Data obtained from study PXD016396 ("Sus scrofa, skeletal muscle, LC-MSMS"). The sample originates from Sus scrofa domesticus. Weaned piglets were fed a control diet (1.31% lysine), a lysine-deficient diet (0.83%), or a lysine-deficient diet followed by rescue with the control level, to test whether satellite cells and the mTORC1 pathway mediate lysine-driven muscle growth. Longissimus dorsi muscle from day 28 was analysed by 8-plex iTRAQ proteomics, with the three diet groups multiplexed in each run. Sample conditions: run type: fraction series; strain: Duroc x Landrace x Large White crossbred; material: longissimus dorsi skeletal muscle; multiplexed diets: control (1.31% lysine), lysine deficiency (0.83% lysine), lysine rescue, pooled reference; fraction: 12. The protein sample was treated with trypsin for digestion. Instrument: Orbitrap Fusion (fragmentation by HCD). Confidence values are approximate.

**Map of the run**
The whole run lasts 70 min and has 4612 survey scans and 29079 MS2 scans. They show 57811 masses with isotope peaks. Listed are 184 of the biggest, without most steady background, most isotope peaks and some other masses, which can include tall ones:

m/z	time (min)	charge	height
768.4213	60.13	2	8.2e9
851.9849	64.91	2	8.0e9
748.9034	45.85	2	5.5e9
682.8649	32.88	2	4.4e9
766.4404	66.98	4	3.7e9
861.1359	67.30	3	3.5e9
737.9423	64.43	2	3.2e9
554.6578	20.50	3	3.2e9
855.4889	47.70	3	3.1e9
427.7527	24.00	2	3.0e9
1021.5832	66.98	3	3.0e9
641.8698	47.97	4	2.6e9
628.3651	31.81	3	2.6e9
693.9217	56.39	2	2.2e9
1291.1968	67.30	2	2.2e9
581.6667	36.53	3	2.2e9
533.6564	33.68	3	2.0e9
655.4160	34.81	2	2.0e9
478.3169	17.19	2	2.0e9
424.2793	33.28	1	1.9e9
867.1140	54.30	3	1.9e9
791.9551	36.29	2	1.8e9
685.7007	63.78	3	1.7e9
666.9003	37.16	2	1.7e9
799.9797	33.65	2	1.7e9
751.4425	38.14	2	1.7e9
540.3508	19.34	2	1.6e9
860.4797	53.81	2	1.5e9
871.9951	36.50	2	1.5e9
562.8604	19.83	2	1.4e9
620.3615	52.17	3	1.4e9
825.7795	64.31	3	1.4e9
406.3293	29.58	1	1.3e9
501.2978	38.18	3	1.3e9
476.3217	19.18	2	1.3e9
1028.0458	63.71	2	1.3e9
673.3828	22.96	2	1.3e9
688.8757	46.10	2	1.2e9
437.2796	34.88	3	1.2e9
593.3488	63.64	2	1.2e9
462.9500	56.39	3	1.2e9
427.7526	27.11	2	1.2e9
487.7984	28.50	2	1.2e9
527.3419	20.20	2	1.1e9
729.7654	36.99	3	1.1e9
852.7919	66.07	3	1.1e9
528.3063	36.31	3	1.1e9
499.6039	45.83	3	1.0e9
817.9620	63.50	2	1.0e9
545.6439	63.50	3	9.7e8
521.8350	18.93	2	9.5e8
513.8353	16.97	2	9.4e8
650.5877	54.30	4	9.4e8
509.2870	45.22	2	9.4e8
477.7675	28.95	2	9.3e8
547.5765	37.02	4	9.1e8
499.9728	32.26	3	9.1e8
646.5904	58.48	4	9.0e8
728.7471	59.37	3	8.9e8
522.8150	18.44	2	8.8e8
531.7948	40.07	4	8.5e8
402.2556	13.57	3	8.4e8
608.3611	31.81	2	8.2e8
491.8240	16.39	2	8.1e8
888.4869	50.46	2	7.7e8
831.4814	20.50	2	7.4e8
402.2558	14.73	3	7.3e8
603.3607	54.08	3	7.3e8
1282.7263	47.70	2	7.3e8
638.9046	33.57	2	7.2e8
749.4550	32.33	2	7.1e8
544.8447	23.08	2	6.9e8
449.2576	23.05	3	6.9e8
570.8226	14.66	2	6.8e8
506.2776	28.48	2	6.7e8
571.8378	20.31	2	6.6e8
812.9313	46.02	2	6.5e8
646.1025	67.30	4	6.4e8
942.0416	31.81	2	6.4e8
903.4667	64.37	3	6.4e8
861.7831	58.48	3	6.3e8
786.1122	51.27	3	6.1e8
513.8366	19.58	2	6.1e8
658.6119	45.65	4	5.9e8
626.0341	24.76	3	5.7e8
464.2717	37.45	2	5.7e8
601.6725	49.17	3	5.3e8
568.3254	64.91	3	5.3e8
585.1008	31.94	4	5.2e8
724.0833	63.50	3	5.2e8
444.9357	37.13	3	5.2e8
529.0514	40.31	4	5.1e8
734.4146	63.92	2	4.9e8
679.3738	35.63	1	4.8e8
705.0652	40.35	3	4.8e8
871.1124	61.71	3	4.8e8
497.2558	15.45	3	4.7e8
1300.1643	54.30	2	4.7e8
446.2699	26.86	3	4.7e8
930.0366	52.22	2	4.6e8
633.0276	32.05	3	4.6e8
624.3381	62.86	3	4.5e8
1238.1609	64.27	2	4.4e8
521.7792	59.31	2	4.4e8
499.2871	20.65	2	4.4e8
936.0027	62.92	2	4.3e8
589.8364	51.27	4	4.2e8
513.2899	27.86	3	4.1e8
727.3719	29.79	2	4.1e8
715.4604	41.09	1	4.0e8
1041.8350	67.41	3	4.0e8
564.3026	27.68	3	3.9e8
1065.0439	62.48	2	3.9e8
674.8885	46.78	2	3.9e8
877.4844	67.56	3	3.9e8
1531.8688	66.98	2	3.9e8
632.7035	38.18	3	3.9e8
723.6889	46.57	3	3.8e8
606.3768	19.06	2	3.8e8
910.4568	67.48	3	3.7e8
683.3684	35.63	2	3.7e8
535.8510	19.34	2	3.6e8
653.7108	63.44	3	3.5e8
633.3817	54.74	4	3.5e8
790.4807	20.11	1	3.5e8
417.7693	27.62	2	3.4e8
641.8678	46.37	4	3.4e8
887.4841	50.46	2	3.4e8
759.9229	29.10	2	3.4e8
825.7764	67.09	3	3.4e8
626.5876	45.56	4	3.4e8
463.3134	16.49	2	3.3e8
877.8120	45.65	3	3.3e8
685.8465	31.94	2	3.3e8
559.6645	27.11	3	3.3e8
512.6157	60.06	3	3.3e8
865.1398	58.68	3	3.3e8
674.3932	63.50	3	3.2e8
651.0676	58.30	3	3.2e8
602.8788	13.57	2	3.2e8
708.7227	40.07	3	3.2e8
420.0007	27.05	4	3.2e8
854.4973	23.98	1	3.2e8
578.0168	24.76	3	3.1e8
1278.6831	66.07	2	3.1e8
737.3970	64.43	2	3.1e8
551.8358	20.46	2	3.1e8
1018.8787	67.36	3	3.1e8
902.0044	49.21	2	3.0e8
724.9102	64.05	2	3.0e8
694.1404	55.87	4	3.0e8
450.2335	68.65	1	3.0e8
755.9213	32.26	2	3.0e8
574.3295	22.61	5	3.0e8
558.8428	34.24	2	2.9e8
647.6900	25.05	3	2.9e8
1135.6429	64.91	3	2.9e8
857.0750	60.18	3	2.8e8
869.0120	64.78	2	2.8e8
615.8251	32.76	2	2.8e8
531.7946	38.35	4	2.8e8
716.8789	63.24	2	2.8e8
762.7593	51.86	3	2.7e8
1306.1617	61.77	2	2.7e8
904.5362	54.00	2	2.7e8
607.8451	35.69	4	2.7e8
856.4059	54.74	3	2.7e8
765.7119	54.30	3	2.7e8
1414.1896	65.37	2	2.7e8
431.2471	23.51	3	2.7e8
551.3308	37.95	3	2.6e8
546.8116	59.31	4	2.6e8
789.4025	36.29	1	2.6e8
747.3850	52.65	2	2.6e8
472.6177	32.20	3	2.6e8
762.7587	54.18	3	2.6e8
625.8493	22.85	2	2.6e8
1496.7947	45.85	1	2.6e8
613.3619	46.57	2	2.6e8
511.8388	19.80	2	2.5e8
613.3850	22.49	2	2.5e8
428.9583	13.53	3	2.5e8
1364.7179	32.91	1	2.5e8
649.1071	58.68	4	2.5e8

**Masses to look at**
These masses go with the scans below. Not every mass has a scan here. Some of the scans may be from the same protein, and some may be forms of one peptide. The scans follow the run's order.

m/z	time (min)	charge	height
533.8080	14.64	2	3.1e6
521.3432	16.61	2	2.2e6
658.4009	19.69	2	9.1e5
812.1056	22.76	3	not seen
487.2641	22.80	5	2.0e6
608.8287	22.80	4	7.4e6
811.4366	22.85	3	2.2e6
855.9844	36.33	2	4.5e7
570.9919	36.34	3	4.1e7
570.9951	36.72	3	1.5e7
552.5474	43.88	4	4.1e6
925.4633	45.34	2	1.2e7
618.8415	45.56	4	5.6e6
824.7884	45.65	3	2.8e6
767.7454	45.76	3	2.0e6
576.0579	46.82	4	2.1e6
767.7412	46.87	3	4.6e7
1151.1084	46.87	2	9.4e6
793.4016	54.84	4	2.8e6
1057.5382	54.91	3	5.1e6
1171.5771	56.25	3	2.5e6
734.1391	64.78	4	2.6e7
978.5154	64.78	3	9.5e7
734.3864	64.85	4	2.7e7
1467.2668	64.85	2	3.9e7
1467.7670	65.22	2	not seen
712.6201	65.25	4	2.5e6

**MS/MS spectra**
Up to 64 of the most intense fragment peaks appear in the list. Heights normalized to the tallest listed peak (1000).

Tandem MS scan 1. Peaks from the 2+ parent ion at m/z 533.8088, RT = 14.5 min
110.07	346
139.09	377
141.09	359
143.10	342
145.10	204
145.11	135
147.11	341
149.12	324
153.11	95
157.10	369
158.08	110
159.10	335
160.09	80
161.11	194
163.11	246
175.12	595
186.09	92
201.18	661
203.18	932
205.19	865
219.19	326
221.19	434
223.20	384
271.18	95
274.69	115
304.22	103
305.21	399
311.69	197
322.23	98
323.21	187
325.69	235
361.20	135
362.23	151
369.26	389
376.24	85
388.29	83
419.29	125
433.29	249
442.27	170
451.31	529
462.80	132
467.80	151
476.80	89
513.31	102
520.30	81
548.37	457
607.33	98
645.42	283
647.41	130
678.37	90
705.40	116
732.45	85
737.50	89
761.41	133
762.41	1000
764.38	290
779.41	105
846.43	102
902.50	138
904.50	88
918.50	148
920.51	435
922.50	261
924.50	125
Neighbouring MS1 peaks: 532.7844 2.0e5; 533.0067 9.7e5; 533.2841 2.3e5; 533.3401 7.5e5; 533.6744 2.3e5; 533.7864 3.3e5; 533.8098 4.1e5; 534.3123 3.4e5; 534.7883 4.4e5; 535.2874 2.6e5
Proposed sequence: [iTRAQ8plex]-GSASATIR
Match confidence: fair
Ions assigned:
175.12,y1 +R
705.40,y7
362.23,b1 +[iTRAQ8plex]-G
520.30,b3 +SA
607.33,b4 +S
678.37,b5 +A
779.41,b6 +T
271.18,y2-17
442.27,y4-18
761.41,b6-18

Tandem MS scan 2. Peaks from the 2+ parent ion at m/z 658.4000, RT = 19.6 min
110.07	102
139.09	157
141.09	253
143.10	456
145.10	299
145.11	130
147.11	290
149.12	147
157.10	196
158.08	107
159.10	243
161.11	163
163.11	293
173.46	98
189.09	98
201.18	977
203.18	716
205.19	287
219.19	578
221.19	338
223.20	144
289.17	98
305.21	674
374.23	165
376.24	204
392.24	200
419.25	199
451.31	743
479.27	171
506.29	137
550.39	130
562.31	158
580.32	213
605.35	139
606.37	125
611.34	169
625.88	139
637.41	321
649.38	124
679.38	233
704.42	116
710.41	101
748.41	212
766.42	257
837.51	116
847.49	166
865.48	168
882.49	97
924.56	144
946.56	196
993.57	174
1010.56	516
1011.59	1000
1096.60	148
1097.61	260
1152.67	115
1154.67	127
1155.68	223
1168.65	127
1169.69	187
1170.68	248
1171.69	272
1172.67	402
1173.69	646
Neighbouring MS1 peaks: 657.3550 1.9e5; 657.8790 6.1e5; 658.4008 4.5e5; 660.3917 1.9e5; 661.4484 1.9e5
Proposed sequence: [iTRAQ8plex]-SSTVSVK[iTRAQ8plex]
Match confidence: firm
Ions assigned:
451.31,y1 +K[iTRAQ8plex]
550.39,y2 +V
637.41,y3 +S
924.56,y6 +STV
392.24,b1 +[iTRAQ8plex]-S
479.27,b2 +S
580.32,b3 +T
679.38,b4 +V
766.42,b5 +S
865.48,b6 +V
562.31,b3-18
748.41,b5-18
847.49,b6-18
649.38,parent-18^2+
305.21,cleaved tag

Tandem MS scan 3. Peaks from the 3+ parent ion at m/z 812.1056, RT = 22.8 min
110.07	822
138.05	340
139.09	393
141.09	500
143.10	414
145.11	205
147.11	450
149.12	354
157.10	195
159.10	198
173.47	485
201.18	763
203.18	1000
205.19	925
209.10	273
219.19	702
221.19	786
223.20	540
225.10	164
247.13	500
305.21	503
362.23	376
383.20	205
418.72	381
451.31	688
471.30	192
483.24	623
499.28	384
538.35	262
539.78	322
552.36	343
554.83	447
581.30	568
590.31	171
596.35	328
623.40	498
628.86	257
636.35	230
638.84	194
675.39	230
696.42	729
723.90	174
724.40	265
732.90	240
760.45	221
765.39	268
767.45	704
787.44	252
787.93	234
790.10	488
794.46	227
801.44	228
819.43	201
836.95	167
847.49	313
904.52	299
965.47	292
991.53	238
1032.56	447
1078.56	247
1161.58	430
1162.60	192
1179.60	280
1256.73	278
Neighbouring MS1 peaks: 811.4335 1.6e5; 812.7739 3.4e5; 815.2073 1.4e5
Proposed sequence: [iTRAQ8plex]-GK[iTRAQ8plex]GEQM[Oxidation]WSHAGTSK[iTRAQ8plex] via the M+2 peak
Match confidence: good
Next best: [iTRAQ8plex]-GK[iTRAQ8plex]GEQMW[Oxidation]SHAGTSK[iTRAQ8plex] via the M+2 peak (speculative)
Ions assigned (first sequence):
451.31,y1 +K[iTRAQ8plex]
538.35,y2 +S
696.42,y4 +GT
767.45,y5 +A
904.52,y6 +H
991.53,y7 +S
362.23,b1 +[iTRAQ8plex]-G
554.83,b5^2+
790.10,parent-64^3+
110.07,Imm-H
305.21,cleaved tag

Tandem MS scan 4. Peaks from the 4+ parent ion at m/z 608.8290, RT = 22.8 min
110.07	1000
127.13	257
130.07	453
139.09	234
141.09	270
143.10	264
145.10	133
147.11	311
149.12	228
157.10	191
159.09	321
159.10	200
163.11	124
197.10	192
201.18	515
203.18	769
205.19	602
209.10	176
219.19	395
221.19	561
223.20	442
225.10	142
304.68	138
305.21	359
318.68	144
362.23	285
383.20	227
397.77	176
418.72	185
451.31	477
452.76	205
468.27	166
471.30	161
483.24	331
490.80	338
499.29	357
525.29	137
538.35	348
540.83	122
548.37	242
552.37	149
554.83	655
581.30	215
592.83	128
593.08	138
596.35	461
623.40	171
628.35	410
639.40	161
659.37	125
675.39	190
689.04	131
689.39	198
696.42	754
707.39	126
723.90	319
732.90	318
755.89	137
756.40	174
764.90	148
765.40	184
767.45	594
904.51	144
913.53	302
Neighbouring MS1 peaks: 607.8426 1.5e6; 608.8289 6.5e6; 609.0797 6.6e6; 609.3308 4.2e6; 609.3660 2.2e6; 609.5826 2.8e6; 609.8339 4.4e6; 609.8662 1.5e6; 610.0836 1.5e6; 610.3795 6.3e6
Proposed sequence: [iTRAQ8plex]-GK[iTRAQ8plex]GEQM[Oxidation]WSHAGTSK[iTRAQ8plex]
Match confidence: firm
Ions assigned:
451.31,y1 +K[iTRAQ8plex]
538.35,y2 +S
639.40,y3 +T
696.42,y4 +G
767.45,y5 +A
904.51,y6 +H
452.76,y6^2+
362.23,b1 +[iTRAQ8plex]-G
397.77,b2^2+ +K[iTRAQ8plex]
490.80,b4^2+ +GE
554.83,b5^2+ +Q
628.35,b6^2+ +M[Oxidation]
764.90,b8^2+ +WS
755.89,b8-18^2+
756.40,b8-17^2+
592.83,parent-64^4+
110.07,Imm-H
159.09,Imm-W
305.21,cleaved tag
593.08,parent-64^4+ isotope
765.40,b8^2+ isotope

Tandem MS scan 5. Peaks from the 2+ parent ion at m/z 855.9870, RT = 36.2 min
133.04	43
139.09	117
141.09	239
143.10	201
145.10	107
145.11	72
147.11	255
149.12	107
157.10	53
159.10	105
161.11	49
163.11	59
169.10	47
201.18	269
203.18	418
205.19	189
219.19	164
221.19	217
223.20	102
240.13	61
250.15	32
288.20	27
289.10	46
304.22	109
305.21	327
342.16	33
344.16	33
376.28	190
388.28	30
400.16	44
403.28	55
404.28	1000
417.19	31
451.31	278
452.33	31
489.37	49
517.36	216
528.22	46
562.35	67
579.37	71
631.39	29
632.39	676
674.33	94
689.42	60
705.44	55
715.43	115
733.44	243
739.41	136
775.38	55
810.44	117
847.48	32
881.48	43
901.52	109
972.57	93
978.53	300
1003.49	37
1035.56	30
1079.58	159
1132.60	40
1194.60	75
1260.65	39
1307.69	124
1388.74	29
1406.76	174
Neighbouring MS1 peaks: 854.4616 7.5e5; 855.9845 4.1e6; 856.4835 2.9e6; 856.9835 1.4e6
Proposed sequence: [iTRAQ8plex]-VLDTPAAC[Carbamidomethyl]QK[iTRAQ8plex]
Match confidence: firm
Ions assigned:
451.31,y1 +K[iTRAQ8plex]
579.37,y2 +Q
739.41,y3 +C[Carbamidomethyl]
810.44,y4 +A
881.48,y5 +A
978.53,y6 +P
1079.58,y7 +T
1194.60,y8 +D
1307.69,y9 +L
404.28,b1 +[iTRAQ8plex]-V
517.36,b2 +L
632.39,b3 +D
733.44,b4 +T
901.52,b6 +PA
972.57,b7 +A
1132.60,b8 +C[Carbamidomethyl]
1260.65,b9 +Q
562.35,y2-17
715.43,b4-18
376.28,a1
489.37,a2
705.44,a4
847.48,parent-17^2+
169.10,internal-PA
240.13,internal-PAA
289.10,internal-C[Carbamidomethyl]Q
400.16,internal-PAAC[Carbamidomethyl]
528.22,internal-PAAC[Carbamidomethyl]Q
133.04,Imm-C(cam)

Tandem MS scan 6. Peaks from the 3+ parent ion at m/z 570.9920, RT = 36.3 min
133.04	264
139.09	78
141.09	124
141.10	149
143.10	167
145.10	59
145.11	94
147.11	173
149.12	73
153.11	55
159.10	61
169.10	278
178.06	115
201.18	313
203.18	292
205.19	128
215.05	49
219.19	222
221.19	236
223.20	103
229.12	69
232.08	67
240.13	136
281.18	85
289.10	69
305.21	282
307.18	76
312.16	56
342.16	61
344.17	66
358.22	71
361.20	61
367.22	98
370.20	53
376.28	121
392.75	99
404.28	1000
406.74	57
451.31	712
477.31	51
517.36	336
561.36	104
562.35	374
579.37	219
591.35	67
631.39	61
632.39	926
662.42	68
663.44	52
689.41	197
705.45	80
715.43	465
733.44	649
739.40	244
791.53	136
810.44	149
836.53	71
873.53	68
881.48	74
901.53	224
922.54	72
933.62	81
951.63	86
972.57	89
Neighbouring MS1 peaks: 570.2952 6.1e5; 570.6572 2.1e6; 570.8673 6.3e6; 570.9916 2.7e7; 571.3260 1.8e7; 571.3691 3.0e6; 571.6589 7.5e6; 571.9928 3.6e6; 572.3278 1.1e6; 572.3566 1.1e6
Same neutral mass as scan 5, in a different charge state and at about the same time. The peaks in common include scan 5's b4, b6, b7, y1, y2, y3, y4 and y5.
Proposed sequence: [iTRAQ8plex]-VLDTPAAC[Carbamidomethyl]QK[iTRAQ8plex]
Match confidence: firm
Ions assigned:
451.31,y1 +K[iTRAQ8plex]
579.37,y2 +Q
739.40,y3 +C[Carbamidomethyl]
370.20,y3^2+
810.44,y4 +A
881.48,y5 +A
404.28,b1 +[iTRAQ8plex]-V
517.36,b2 +L
632.39,b3 +D
733.44,b4 +T
901.53,b6 +PA
972.57,b7 +A
561.36,y2-18
562.35,y2-17
715.43,b4-18
376.28,a1
705.45,a4
873.53,a6
141.10,internal-PA-28
169.10,internal-PA
229.12,internal-LD
232.08,internal-AC[Carbamidomethyl]
240.13,internal-PAA
289.10,internal-C[Carbamidomethyl]Q
133.04,Imm-C(cam)

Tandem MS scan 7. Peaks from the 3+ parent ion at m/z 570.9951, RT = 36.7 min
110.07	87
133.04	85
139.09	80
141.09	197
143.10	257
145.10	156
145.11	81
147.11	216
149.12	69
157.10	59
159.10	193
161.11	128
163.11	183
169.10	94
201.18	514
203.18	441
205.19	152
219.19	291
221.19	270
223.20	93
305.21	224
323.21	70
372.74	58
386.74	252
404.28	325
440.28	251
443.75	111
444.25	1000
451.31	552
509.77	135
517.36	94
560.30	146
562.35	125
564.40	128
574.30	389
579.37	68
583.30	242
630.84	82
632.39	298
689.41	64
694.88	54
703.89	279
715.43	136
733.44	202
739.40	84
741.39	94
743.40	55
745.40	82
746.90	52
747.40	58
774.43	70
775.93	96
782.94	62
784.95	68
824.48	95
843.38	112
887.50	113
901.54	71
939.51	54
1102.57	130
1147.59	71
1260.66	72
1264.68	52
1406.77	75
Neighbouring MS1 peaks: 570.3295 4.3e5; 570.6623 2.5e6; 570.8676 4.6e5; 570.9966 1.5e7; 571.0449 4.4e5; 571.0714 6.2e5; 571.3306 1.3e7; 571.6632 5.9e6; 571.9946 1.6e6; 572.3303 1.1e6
The same neutral mass as scan 5, in a different charge state. Shared peaks include scan 5's b1, b2, b3, b4, b9, y1, y2 and y3.
Proposed sequence: [iTRAQ8plex]-VLDTPAAC[Carbamidomethyl]QK[iTRAQ8plex]
Match confidence: firm
Ions assigned:
451.31,y1 +K[iTRAQ8plex]
579.37,y2 +Q
739.40,y3 +C[Carbamidomethyl]
404.28,b1 +[iTRAQ8plex]-V
517.36,b2 +L
632.39,b3 +D
733.44,b4 +T
1260.66,b9
562.35,y2-17
715.43,b4-18
133.04,Imm-C(cam)

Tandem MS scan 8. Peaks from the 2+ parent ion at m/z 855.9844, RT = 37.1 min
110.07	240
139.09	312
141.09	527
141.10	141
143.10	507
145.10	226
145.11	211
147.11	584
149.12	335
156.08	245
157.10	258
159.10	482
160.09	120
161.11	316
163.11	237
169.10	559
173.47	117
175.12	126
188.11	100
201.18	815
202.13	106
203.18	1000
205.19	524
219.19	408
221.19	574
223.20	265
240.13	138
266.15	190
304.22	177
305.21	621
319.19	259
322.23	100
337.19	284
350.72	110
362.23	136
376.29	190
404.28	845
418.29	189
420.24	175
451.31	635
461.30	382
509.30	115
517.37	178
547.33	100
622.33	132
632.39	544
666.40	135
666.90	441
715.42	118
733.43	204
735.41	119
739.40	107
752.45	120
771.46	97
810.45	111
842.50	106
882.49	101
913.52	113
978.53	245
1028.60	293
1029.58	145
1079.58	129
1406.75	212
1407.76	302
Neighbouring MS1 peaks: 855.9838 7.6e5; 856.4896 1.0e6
Same neutral mass as scan 6, in a different charge state. The peaks in common include scan 6's b1, b2, b3, b4, y1, y3 and y4.
Proposed sequence: [iTRAQ8plex]-VLDTPAAC[Carbamidomethyl]QK[iTRAQ8plex]
Match confidence: firm
Ions assigned:
451.31,y1 +K[iTRAQ8plex]
739.40,y3 +C[Carbamidomethyl]Q
810.45,y4 +A
978.53,y6 +PA
1079.58,y7 +T
404.28,b1 +[iTRAQ8plex]-V
517.37,b2 +L
632.39,b3 +D
733.43,b4 +T
715.42,b4-18
376.29,a1

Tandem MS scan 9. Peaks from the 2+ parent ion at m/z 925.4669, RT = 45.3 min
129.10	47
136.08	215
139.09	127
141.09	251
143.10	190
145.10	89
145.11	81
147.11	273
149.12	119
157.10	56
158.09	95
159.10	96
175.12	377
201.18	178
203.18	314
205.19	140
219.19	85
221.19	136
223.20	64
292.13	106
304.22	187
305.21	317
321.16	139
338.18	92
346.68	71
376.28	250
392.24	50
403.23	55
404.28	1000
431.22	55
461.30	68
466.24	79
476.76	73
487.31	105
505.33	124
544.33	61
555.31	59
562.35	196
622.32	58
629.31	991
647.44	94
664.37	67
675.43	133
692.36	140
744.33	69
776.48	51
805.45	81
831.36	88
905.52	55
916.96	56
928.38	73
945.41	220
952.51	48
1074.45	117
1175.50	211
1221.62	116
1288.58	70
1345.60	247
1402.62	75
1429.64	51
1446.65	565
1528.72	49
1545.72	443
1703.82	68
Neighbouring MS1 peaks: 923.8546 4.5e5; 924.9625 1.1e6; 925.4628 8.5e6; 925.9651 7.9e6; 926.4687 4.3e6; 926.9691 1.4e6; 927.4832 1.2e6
Proposed sequence: [iTRAQ8plex]-VTGLTENSDYQYR
Match confidence: firm
Ions assigned:
175.12,y1 +R
338.18,y2 +Y
466.24,y3 +Q
629.31,y4 +Y
744.33,y5 +D
831.36,y6 +S
945.41,y7 +N
1074.45,y8 +E
1175.50,y9 +T
1288.58,y10 +L
1345.60,y11 +G
1446.65,y12 +T
404.28,b1 +[iTRAQ8plex]-V
505.33,b2 +T
562.35,b3 +G
675.43,b4 +L
776.48,b5 +T
905.52,b6 +E
1221.62,b9 +NSD
158.09,y1-17
321.16,y2-17
928.38,y7-17
1429.64,y12-17
487.31,b2-18
544.33,b3-18
376.28,a1
647.44,a4
916.96,parent-17^2+
292.13,internal-YQ
136.08,Imm-Y

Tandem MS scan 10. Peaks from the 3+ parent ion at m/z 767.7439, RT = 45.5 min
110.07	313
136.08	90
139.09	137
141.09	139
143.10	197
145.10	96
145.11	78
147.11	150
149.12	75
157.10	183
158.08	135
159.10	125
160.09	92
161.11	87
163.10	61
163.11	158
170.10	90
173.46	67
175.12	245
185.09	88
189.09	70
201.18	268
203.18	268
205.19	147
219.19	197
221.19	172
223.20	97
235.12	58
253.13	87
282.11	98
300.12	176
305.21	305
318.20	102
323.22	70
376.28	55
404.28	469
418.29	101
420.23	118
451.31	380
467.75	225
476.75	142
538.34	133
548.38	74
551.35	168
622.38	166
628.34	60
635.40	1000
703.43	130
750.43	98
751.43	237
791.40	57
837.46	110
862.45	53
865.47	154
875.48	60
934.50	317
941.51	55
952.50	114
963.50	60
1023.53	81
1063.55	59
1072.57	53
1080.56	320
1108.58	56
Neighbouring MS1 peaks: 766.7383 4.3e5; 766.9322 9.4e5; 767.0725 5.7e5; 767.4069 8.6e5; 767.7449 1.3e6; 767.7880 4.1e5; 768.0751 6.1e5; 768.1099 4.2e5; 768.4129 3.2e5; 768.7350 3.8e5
Proposed sequence: [iTRAQ8plex]-VFAENSAGLSSPSDPSK[iTRAQ8plex]
Match confidence: firm
Ions assigned:
451.31,y1 +K[iTRAQ8plex]
538.34,y2 +S
635.40,y3 +P
318.20,y3^2+
750.43,y4 +D
837.46,y5 +S
934.50,y6 +P
467.75,y6^2+
1108.58,y8 +SS
404.28,b1 +[iTRAQ8plex]-V
551.35,b2 +F
622.38,b3 +A
751.43,b4 +E
865.47,b5 +N
952.50,b6 +S
1023.53,b7 +A
1080.56,b8 +G
376.28,a1
282.11,internal-PSD-18
300.12,internal-PSD

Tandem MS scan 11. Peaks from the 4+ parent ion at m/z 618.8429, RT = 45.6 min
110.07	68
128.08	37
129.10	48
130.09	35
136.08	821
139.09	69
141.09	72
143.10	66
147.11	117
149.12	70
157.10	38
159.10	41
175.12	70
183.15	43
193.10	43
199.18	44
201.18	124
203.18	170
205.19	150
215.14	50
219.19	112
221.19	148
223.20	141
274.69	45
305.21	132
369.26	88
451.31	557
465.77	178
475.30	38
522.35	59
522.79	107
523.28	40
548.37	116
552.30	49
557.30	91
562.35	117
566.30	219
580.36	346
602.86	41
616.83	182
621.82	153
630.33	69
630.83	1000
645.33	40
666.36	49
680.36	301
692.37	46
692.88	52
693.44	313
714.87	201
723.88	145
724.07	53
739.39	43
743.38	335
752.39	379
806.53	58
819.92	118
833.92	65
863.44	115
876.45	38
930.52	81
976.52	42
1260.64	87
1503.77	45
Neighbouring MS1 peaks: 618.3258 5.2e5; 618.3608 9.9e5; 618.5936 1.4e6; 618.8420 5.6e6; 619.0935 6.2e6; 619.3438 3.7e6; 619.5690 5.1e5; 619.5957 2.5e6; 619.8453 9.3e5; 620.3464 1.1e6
Proposed sequence: [iTRAQ8plex]-SRPVADGGSEVSGYILEK[iTRAQ8plex]
Match confidence: firm
Ions assigned:
451.31,y1 +K[iTRAQ8plex]
580.36,y2 +E
693.44,y3 +L
806.53,y4 +I
930.52,b6
465.77,b6^2+
522.79,b8^2+ +GG
566.30,b9^2+ +S
1260.64,b10 +E
630.83,b10^2+
680.36,b11^2+ +V
723.88,b12^2+ +S
1503.77,b13 +G
752.39,b13^2+
833.92,b14^2+ +Y
562.35,y2-18
557.30,b9-18^2+
621.82,b10-18^2+
714.87,b12-18^2+
743.38,b13-18^2+
136.08,Imm-Y

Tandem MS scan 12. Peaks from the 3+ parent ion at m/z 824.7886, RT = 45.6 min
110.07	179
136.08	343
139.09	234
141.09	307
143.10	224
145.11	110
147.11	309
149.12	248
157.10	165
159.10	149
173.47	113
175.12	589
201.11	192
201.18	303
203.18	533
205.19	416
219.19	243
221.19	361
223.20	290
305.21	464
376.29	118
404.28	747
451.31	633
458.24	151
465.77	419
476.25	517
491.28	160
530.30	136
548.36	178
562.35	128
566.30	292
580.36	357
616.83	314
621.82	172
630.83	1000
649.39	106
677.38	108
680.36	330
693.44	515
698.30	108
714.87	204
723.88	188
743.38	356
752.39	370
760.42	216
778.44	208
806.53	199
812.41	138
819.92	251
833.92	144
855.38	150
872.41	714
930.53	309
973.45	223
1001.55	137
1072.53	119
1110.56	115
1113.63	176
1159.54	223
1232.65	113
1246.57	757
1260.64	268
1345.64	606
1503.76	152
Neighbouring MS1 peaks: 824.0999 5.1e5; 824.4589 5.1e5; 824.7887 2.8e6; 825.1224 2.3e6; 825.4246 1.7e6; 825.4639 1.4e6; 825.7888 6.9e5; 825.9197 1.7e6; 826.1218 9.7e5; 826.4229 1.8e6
The same neutral mass as scan 11, in a different charge state and at about the same time. Shared peaks include that scan's b12^2+, b13, b13^2+, b14^2+, y1, y2, y3 and y4.
Proposed sequence: [iTRAQ8plex]-SRPVADGGSEVSGYILEK[iTRAQ8plex]
Match confidence: firm
Ions assigned:
451.31,y1 +K[iTRAQ8plex]
580.36,y2 +E
693.44,y3 +L
806.53,y4 +I
1113.63,y7 +SGY
930.53,b6
465.77,b6^2+
566.30,b9^2+ +GGS
1260.64,b10 +E
630.83,b10^2+
680.36,b11^2+ +V
723.88,b12^2+ +S
1503.76,b13 +G
752.39,b13^2+
833.92,b14^2+ +Y
562.35,y2-18
621.82,b10-18^2+
714.87,b12-18^2+
743.38,b13-18^2+
1232.65,a10
136.08,Imm-Y

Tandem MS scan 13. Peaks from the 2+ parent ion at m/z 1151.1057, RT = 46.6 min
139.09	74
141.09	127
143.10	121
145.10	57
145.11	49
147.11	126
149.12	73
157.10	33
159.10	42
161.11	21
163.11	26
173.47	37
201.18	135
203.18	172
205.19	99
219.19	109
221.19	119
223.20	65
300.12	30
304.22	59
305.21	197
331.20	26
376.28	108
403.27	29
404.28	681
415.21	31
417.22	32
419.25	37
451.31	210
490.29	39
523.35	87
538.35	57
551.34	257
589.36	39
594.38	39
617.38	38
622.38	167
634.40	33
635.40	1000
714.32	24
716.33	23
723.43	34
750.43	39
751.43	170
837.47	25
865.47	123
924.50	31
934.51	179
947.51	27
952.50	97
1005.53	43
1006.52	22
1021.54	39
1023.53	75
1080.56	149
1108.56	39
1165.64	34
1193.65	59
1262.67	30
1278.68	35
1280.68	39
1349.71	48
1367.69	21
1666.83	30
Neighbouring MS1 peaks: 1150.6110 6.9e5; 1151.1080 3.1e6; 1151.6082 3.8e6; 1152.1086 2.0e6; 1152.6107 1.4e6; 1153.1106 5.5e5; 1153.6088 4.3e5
The same neutral mass as scan 10, in a different charge state. Shared peaks include scan 10's b8, y1, y2, y3, y4, y5, y6 and y8.
Proposed sequence: [iTRAQ8plex]-VFAENSAGLSSPSDPSK[iTRAQ8plex]
Match confidence: firm
Ions assigned:
451.31,y1 +K[iTRAQ8plex]
538.35,y2 +S
635.40,y3 +P
750.43,y4 +D
837.47,y5 +S
934.51,y6 +P
1021.54,y7 +S
1108.56,y8 +S
1278.68,y10 +GL
1349.71,y11 +A
404.28,b1 +[iTRAQ8plex]-V
551.34,b2 +F
622.38,b3 +A
751.43,b4 +E
865.47,b5 +N
952.50,b6 +S
1023.53,b7 +A
1080.56,b8 +G
1193.65,b9 +L
1280.68,b10 +S
1367.69,b11 +S
1666.83,b14 +PSD
617.38,y3-18
1005.53,b7-18
1006.52,b7-17
1262.67,b10-18
376.28,a1
523.35,a2
594.38,a3
723.43,a4
924.50,a6
1165.64,a9
300.12,internal-PSD

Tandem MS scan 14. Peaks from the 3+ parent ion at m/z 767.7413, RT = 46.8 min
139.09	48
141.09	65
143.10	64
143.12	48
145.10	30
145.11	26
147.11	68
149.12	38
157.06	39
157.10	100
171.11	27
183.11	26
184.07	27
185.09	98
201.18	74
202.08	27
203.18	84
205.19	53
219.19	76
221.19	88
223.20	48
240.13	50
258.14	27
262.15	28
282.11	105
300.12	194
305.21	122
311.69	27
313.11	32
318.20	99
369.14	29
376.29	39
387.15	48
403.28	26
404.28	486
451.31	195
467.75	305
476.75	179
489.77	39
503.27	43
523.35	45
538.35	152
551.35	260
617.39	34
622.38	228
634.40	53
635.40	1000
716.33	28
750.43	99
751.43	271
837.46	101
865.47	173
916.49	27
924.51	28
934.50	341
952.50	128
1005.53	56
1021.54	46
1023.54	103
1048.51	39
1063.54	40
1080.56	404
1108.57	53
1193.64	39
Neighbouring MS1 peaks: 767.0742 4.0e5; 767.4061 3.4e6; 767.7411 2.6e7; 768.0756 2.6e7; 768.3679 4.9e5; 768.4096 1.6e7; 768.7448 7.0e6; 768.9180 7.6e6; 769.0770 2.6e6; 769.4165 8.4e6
The same neutral mass as scan 13, at another charge and at about the same time. Recurring here: scan 13's y1, y2, y3, y4, y5, y6, y7 and y8.
Proposed sequence: [iTRAQ8plex]-VFAENSAGLSSPSDPSK[iTRAQ8plex]
Match confidence: firm
Ions assigned:
451.31,y1 +K[iTRAQ8plex]
538.35,y2 +S
635.40,y3 +P
318.20,y3^2+
750.43,y4 +D
837.46,y5 +S
934.50,y6 +P
1021.54,y7 +S
1108.57,y8 +S
404.28,b1 +[iTRAQ8plex]-V
551.35,b2 +F
622.38,b3 +A
751.43,b4 +E
865.47,b5 +N
952.50,b6 +S
1023.54,b7 +A
1080.56,b8 +G
1193.64,b9 +L
617.39,y3-18
1005.53,b7-18
1063.54,b8-17
523.35,a2
924.51,a6
143.12,internal-GL-28
157.10,internal-SP-28
171.11,internal-GL
184.07,internal-NS-18
185.09,internal-SP
202.08,internal-NS
240.13,internal-GLS-18
258.14,internal-GLS
282.11,internal-PSD-18
300.12,internal-PSD
387.15,internal-SPSD

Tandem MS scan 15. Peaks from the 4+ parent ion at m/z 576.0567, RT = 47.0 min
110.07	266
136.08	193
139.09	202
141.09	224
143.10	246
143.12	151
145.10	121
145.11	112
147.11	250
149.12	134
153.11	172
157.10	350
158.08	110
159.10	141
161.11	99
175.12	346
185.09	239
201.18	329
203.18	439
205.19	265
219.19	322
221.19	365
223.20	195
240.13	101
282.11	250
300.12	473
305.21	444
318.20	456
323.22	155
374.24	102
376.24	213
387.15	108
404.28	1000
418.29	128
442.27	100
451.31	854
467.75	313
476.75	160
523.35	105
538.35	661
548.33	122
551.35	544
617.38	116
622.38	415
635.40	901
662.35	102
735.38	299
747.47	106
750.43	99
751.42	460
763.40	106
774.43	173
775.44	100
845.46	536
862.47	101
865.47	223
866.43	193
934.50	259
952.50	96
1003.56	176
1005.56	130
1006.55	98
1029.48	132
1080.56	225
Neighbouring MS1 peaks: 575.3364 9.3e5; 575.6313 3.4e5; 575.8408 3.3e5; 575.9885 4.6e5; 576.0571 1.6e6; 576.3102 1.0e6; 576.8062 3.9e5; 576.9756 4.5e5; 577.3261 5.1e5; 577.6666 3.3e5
The same neutral mass as scan 13, in a different charge state and at about the same time. Shared peaks include scan 13's b4, b5, b6, b8, y1, y2, y3 and y4.
Proposed sequence: [iTRAQ8plex]-VFAENSAGLSSPSDPSK[iTRAQ8plex]
Match confidence: firm
Ions assigned:
451.31,y1 +K[iTRAQ8plex]
538.35,y2 +S
635.40,y3 +P
318.20,y3^2+
750.43,y4 +D
404.28,b1 +[iTRAQ8plex]-V
551.35,b2 +F
622.38,b3 +A
751.42,b4 +E
865.47,b5 +N
952.50,b6 +S
1080.56,b8 +AG
617.38,y3-18
523.35,a2
282.11,internal-PSD-18
300.12,internal-PSD

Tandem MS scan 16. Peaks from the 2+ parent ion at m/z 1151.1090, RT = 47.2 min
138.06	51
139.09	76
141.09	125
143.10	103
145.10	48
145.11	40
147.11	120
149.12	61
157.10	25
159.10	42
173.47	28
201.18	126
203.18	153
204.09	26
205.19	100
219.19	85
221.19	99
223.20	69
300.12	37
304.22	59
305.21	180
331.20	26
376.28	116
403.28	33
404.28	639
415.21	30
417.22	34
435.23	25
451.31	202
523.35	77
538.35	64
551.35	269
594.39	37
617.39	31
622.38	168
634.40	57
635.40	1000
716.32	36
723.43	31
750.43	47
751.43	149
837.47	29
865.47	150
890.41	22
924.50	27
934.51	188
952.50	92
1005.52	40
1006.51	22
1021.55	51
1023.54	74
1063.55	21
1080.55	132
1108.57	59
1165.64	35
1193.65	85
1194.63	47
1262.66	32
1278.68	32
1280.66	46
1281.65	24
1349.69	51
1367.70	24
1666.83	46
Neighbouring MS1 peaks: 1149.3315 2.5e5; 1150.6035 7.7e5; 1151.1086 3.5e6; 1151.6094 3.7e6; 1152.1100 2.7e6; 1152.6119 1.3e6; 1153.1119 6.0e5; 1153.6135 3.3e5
The same neutral mass as scan 14, at another charge and at about the same time. Recurring here: scan 14's y1, y2, y3, y4, y5, y6, y7 and y8.
Proposed sequence: [iTRAQ8plex]-VFAENSAGLSSPSDPSK[iTRAQ8plex]
Match confidence: firm
Ions assigned:
451.31,y1 +K[iTRAQ8plex]
538.35,y2 +S
635.40,y3 +P
750.43,y4 +D
837.47,y5 +S
934.51,y6 +P
1021.55,y7 +S
1108.57,y8 +S
1278.68,y10 +GL
1349.69,y11 +A
404.28,b1 +[iTRAQ8plex]-V
551.35,b2 +F
622.38,b3 +A
751.43,b4 +E
865.47,b5 +N
952.50,b6 +S
1023.54,b7 +A
1080.55,b8 +G
1193.65,b9 +L
1280.66,b10 +S
1367.70,b11 +S
1666.83,b14 +PSD
617.39,y3-18
1005.52,b7-18
1006.51,b7-17
1063.55,b8-17
1262.66,b10-18
376.28,a1
523.35,a2
594.39,a3
723.43,a4
924.50,a6
1165.64,a9
300.12,internal-PSD

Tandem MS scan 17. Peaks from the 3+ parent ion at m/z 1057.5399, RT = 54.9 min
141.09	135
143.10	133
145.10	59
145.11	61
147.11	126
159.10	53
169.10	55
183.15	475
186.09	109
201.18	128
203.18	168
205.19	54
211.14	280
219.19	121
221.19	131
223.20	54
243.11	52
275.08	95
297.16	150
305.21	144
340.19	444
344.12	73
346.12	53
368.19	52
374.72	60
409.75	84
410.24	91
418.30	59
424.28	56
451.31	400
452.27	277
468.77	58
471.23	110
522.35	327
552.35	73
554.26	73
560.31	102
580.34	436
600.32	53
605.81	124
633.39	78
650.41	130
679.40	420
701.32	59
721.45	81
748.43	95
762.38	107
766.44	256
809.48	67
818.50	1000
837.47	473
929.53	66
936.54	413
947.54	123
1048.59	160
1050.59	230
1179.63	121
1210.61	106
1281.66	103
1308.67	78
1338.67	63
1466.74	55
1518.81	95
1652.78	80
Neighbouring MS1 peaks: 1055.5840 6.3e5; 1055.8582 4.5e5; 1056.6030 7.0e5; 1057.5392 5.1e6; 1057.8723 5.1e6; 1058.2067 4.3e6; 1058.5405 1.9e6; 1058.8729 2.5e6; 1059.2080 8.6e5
Proposed sequence: [iTRAQ8plex]-FQVSAVNC[Carbamidomethyl]AGQGEPIEMTEPAQAK[iTRAQ8plex]
Match confidence: firm
Ions assigned:
451.31,y1 +K[iTRAQ8plex]
522.35,y2 +A
650.41,y3 +Q
721.45,y4 +A
818.50,y5 +P
409.75,y5^2+
947.54,y6 +E
1048.59,y7 +T
1179.63,y8 +M
1308.67,y9 +E
1518.81,y11 +PI
580.34,b2 +[iTRAQ8plex]-FQ
679.40,b3 +V
766.44,b4 +S
837.47,b5 +A
936.54,b6 +V
1050.59,b7 +N
1210.61,b8 +C[Carbamidomethyl]
1281.66,b9 +A
1338.67,b10 +G
1466.74,b11 +Q
1652.78,b13 +GE
633.39,y3-17
929.53,y6-18
748.43,b4-18
424.28,a1
552.35,a2
809.48,a5
169.10,internal-PA
183.15,internal-PI-28
186.09,internal-GQ
211.14,internal-PI
243.11,internal-GQG
275.08,internal-NC[Carbamidomethyl]
297.16,internal-PAQ
340.19,internal-EPI
346.12,internal-NC[Carbamidomethyl]A
368.19,internal-PAQA

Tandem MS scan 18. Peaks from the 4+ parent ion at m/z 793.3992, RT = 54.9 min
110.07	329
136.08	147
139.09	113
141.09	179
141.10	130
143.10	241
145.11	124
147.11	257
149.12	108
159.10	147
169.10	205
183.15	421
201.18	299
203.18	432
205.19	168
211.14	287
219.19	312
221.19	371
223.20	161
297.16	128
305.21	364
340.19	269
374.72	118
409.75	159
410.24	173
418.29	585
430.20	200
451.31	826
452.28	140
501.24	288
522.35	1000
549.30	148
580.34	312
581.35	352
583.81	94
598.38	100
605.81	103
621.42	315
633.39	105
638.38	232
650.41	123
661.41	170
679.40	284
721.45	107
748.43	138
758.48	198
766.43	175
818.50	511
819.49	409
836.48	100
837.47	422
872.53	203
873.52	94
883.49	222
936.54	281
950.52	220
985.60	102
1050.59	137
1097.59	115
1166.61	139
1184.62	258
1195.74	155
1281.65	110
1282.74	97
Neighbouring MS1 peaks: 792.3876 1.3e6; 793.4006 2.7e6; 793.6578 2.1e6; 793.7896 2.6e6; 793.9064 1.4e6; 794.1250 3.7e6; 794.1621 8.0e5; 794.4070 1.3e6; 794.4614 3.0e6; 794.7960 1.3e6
The same neutral mass as scan 17, in a different charge state and at about the same time. Recurring here: that scan's b7, b9, y1, y2, y3, y4, y5 and y5^2+.
Proposed sequence: [iTRAQ8plex]-FQVSAVNC[Carbamidomethyl]AGQGEPIEMTEPAQAK[iTRAQ8plex]
Match confidence: firm
Ions assigned:
451.31,y1 +K[iTRAQ8plex]
522.35,y2 +A
650.41,y3 +Q
721.45,y4 +A
818.50,y5 +P
409.75,y5^2+
452.28,b1 +[iTRAQ8plex]-F
580.34,b2 +Q
679.40,b3 +V
766.43,b4 +S
837.47,b5 +A
936.54,b6 +V
1050.59,b7 +N
1281.65,b9 +C[Carbamidomethyl]A
633.39,y3-17
661.41,b3-18
748.43,b4-18
297.16,internal-PAQ
340.19,internal-EPI

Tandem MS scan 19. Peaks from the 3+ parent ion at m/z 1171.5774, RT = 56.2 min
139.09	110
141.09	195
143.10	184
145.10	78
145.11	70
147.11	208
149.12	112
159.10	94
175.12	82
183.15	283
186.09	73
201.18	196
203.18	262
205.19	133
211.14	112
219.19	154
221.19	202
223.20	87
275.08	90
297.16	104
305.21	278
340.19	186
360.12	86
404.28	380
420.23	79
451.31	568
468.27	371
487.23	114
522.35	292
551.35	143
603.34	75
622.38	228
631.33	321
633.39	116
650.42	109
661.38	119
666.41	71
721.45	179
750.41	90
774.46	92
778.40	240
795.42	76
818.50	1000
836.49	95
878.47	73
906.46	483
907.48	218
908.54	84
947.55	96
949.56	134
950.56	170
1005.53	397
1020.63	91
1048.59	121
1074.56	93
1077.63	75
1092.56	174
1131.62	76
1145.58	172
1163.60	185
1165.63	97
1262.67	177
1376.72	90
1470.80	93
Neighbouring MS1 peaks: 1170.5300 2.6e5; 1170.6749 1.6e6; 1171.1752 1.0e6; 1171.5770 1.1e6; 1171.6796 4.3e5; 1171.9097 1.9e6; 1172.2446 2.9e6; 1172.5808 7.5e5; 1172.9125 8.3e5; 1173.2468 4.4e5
Compared with scan 17, this peptide measures about 342.11 Da heavier. The peaks in common include that scan's y1, y2, y3, y4, y5, y6 and y7.
Proposed sequence: [iTRAQ8plex]-YYFQVSAVNC[Carbamidomethyl]AGQGEPIEM[Oxidation]TEPAQAK[iTRAQ8plex]
Match confidence: fair
Next best: [iTRAQ8plex]-YYFQVSAVNC[Carbamidomethyl]AGQGEP[Oxidation]IEMTEPAQAK[iTRAQ8plex] (speculative)
Ions assigned (first sequence):
451.31,y1 +K[iTRAQ8plex]
522.35,y2 +A
650.42,y3 +Q
721.45,y4 +A
818.50,y5 +P
947.55,y6 +E
1048.59,y7 +T
468.27,b1 +[iTRAQ8plex]-Y
631.33,b2 +Y
778.40,b3 +F
906.46,b4 +Q
1005.53,b5 +V
1092.56,b6 +S
1163.60,b7 +A
1262.67,b8 +V
1376.72,b9 +N
633.39,y3-17
1470.80,y11-64
1074.56,b6-18
1145.58,b7-18
603.34,a2
750.41,a3
878.47,a4
183.15,internal-PI-28
186.09,internal-GQ
211.14,internal-PI
275.08,internal-NC[Carbamidomethyl]
297.16,internal-PAQ
340.19,internal-EPI

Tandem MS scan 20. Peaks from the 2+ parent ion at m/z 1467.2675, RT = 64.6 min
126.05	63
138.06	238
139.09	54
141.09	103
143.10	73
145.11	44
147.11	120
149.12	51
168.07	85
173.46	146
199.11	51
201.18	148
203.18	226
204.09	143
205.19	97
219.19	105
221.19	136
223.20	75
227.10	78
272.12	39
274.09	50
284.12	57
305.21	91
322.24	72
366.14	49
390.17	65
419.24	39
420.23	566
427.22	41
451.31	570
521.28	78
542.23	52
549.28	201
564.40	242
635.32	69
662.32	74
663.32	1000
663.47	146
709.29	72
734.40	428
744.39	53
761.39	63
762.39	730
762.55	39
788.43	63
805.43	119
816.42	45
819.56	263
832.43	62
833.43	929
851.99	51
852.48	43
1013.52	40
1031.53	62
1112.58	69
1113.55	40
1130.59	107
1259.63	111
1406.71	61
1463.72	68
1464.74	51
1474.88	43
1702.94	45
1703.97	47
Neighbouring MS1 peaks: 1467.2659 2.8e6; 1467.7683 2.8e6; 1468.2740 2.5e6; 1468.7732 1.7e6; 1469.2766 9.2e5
Proposed sequence: [iTRAQ8plex]-DENVAPTVEFGPEYFDGVVIK[iTRAQ8plex]
Match confidence: firm
Ions assigned:
451.31,y1 +K[iTRAQ8plex]
564.40,y2 +I
663.47,y3 +V
819.56,y5 +GV
420.23,b1 +[iTRAQ8plex]-D
549.28,b2 +E
663.32,b3 +N
762.39,b4 +V
833.43,b5 +A
1031.53,b7 +PT
1130.59,b8 +V
1259.63,b9 +E
1406.71,b10 +F
1463.72,b11 +G
744.39,b4-18
1013.52,b7-18
1112.58,b8-18
1113.55,b8-17
521.28,a2
635.32,a3
734.40,a4
805.43,a5
199.11,internal-PT
227.10,internal-PE
272.12,internal-DGV
284.12,internal-GPE
390.17,internal-PEY
427.22,internal-PTVE
305.21,cleaved tag

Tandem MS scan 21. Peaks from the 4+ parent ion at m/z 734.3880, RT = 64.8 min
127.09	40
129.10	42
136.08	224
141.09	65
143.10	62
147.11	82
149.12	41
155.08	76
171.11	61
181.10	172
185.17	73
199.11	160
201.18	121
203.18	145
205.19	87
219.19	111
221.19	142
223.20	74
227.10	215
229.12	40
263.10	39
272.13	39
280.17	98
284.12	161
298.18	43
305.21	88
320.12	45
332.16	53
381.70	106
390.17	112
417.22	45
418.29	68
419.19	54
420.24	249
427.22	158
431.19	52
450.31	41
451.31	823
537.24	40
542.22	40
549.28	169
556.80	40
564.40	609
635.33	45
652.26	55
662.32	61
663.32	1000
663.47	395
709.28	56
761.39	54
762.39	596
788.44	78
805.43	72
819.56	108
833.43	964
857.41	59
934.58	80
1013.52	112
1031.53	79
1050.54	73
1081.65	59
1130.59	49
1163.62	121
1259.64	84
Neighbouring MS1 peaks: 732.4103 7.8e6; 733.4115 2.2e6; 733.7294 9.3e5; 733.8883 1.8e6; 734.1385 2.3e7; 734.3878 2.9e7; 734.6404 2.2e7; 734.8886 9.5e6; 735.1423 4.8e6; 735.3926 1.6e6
Proposed sequence: [iTRAQ8plex]-DENVAPTVEFGPEYFDGVVIK[iTRAQ8plex] via the M+1 peak
Match confidence: firm
Ions assigned:
451.31,y1 +K[iTRAQ8plex]
564.40,y2 +I
663.47,y3 +V
819.56,y5 +GV
934.58,y6 +D
1081.65,y7 +F
420.24,b1 +[iTRAQ8plex]-D
549.28,b2 +E
663.32,b3 +N
762.39,b4 +V
833.43,b5 +A
1031.53,b7 +PT
1130.59,b8 +V
1259.64,b9 +E
1013.52,b7-18
635.33,a3
805.43,a5
127.09,internal-GP-28
155.08,internal-GP
171.11,internal-VA
181.10,internal-PT-18
199.11,internal-PT
227.10,internal-PE
229.12,internal-VE
263.10,internal-FD
280.17,internal-PTV-18
284.12,internal-GPE
298.18,internal-PTV
320.12,internal-FDG
390.17,internal-PEY
419.19,internal-FDGV
427.22,internal-PTVE
431.19,internal-EFGP
652.26,internal-PEYFD
709.28,internal-PEYFDG
136.08,Imm-Y

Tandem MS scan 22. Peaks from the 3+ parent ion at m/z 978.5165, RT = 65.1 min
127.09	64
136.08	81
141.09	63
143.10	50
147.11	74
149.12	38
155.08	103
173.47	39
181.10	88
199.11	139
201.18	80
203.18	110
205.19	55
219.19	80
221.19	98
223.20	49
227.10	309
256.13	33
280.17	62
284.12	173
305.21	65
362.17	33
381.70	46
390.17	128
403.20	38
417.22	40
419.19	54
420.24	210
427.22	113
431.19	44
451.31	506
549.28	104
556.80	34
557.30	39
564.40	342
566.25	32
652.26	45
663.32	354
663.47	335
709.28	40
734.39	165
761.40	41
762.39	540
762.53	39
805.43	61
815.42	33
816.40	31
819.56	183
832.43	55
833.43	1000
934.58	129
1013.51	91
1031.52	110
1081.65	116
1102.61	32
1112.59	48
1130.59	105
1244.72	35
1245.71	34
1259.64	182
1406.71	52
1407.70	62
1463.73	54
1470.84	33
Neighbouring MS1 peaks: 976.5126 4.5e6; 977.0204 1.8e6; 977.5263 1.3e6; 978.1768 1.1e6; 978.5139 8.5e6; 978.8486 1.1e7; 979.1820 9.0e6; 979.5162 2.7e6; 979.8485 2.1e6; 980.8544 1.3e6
Same neutral mass as scan 20, in a different charge state and at about the same time. The peaks in common include that scan's b8, b9, b10, b11, y1, y2, y3 and y5.
Proposed sequence: [iTRAQ8plex]-DENVAPTVEFGPEYFDGVVIK[iTRAQ8plex]
Match confidence: firm
Ions assigned:
451.31,y1 +K[iTRAQ8plex]
564.40,y2 +I
663.47,y3 +V
762.53,y4 +V
819.56,y5 +G
934.58,y6 +D
1081.65,y7 +F
1244.72,y8 +Y
420.24,b1 +[iTRAQ8plex]-D
549.28,b2 +E
663.32,b3 +N
762.39,b4 +V
833.43,b5 +A
1031.52,b7 +PT
1130.59,b8 +V
1259.64,b9 +E
1406.71,b10 +F
1463.73,b11 +G
815.42,b5-18
816.40,b5-17
1013.51,b7-18
1112.59,b8-18
734.39,a4
805.43,a5
127.09,internal-GP-28
155.08,internal-GP
181.10,internal-PT-18
199.11,internal-PT
227.10,internal-PE
284.12,internal-GPE
390.17,internal-PEY
419.19,internal-FDGV
427.22,internal-PTVE
652.26,internal-PEYFD
709.28,internal-PEYFDG
136.08,Imm-Y

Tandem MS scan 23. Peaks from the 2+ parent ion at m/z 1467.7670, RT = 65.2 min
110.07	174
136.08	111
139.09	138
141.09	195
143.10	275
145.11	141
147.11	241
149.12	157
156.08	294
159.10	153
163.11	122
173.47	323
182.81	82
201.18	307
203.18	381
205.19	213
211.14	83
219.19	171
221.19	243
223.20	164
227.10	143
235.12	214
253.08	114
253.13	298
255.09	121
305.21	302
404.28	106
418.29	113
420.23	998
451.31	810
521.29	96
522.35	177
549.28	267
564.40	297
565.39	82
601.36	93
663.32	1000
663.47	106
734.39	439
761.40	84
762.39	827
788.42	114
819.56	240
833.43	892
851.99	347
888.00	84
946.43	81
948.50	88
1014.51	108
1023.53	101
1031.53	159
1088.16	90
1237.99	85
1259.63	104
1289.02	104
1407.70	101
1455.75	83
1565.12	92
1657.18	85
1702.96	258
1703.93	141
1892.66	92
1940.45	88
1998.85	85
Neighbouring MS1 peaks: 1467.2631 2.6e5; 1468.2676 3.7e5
Proposed sequence: [iTRAQ8plex]-DENVAPTVEFGPEYFDGVVIK[iTRAQ8plex] via the M+1 peak
Match confidence: firm
Ions assigned:
451.31,y1 +K[iTRAQ8plex]
564.40,y2 +I
663.47,y3 +V
819.56,y5 +GV
420.23,b1 +[iTRAQ8plex]-D
549.28,b2 +E
663.32,b3 +N
762.39,b4 +V
833.43,b5 +A
1031.53,b7 +PT
1259.63,b9 +VE
1014.51,b7-17
521.29,a2
734.39,a4
227.10,internal-PE
136.08,Imm-Y

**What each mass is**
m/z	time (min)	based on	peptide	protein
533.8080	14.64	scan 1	[iTRAQ8plex]-GSASATIR (uncertain)	Titin (A0A480SN35), if the peptide is right
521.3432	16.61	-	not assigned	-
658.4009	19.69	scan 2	[iTRAQ8plex]-SSTVSVK[iTRAQ8plex]	Titin (A0A480SN35)
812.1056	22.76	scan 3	[iTRAQ8plex]-GK[iTRAQ8plex]GEQM[Oxidation]WSHAGTSK[iTRAQ8plex] via the M+2 peak (site uncertain)	Titin (A0A480SN35)
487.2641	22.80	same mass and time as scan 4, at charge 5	[iTRAQ8plex]-GK[iTRAQ8plex]GEQM[Oxidation]WSHAGTSK[iTRAQ8plex]	Titin (A0A480SN35)
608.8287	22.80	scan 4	[iTRAQ8plex]-GK[iTRAQ8plex]GEQM[Oxidation]WSHAGTSK[iTRAQ8plex]	Titin (A0A480SN35)
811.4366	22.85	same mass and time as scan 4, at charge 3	[iTRAQ8plex]-GK[iTRAQ8plex]GEQM[Oxidation]WSHAGTSK[iTRAQ8plex]	Titin (A0A480SN35)
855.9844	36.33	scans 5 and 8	[iTRAQ8plex]-VLDTPAAC[Carbamidomethyl]QK[iTRAQ8plex]	Titin (A0A480SN35)
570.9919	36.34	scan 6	[iTRAQ8plex]-VLDTPAAC[Carbamidomethyl]QK[iTRAQ8plex]	Titin (A0A480SN35)
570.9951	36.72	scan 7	[iTRAQ8plex]-VLDTPAAC[Carbamidomethyl]QK[iTRAQ8plex]	Titin (A0A480SN35)
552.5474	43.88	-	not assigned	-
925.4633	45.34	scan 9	[iTRAQ8plex]-VTGLTENSDYQYR	Titin (A0A480SN35)
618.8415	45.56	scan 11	[iTRAQ8plex]-SRPVADGGSEVSGYILEK[iTRAQ8plex]	Titin (A0A480SN35)
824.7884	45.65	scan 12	[iTRAQ8plex]-SRPVADGGSEVSGYILEK[iTRAQ8plex]	Titin (A0A480SN35)
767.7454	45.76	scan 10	[iTRAQ8plex]-VFAENSAGLSSPSDPSK[iTRAQ8plex]	Titin (A0A480SN35)
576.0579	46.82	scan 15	[iTRAQ8plex]-VFAENSAGLSSPSDPSK[iTRAQ8plex]	Titin (A0A480SN35)
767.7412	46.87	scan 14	[iTRAQ8plex]-VFAENSAGLSSPSDPSK[iTRAQ8plex]	Titin (A0A480SN35)
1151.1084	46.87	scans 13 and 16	[iTRAQ8plex]-VFAENSAGLSSPSDPSK[iTRAQ8plex]	Titin (A0A480SN35)
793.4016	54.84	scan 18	[iTRAQ8plex]-FQVSAVNC[Carbamidomethyl]AGQGEPIEMTEPAQAK[iTRAQ8plex]	Titin (A0A480SN35)
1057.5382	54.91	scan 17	[iTRAQ8plex]-FQVSAVNC[Carbamidomethyl]AGQGEPIEMTEPAQAK[iTRAQ8plex]	Titin (A0A480SN35)
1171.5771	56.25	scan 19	[iTRAQ8plex]-YYFQVSAVNC[Carbamidomethyl]AGQGEPIEM[Oxidation]TEPAQAK[iTRAQ8plex] (site uncertain)	Titin (A0A480SN35)
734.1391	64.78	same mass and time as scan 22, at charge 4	[iTRAQ8plex]-DENVAPTVEFGPEYFDGVVIK[iTRAQ8plex]	Titin (A0A480SN35)
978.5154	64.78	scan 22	[iTRAQ8plex]-DENVAPTVEFGPEYFDGVVIK[iTRAQ8plex]	Titin (A0A480SN35)
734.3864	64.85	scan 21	[iTRAQ8plex]-DENVAPTVEFGPEYFDGVVIK[iTRAQ8plex] via the M+1 peak	Titin (A0A480SN35)
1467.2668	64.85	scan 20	[iTRAQ8plex]-DENVAPTVEFGPEYFDGVVIK[iTRAQ8plex]	Titin (A0A480SN35)
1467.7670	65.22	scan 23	[iTRAQ8plex]-DENVAPTVEFGPEYFDGVVIK[iTRAQ8plex] via the M+1 peak	Titin (A0A480SN35)
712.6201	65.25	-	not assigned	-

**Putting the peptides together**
- Scans 2, 3, 4, 5, 6, 7, 8, 9, 10, 11, 12, 13, 14, 15, 16, 17, 18, 19, 20, 21, 22 and 23: 9 peptides of Titin (A0A480SN35). These scans cover residues 21862-21879, 21902-21914, 22013-22038, 22130-22146, 22278-22291, 22606-22622 and 22726-22746 of its 28113 residues. Scan 1 may belong here too.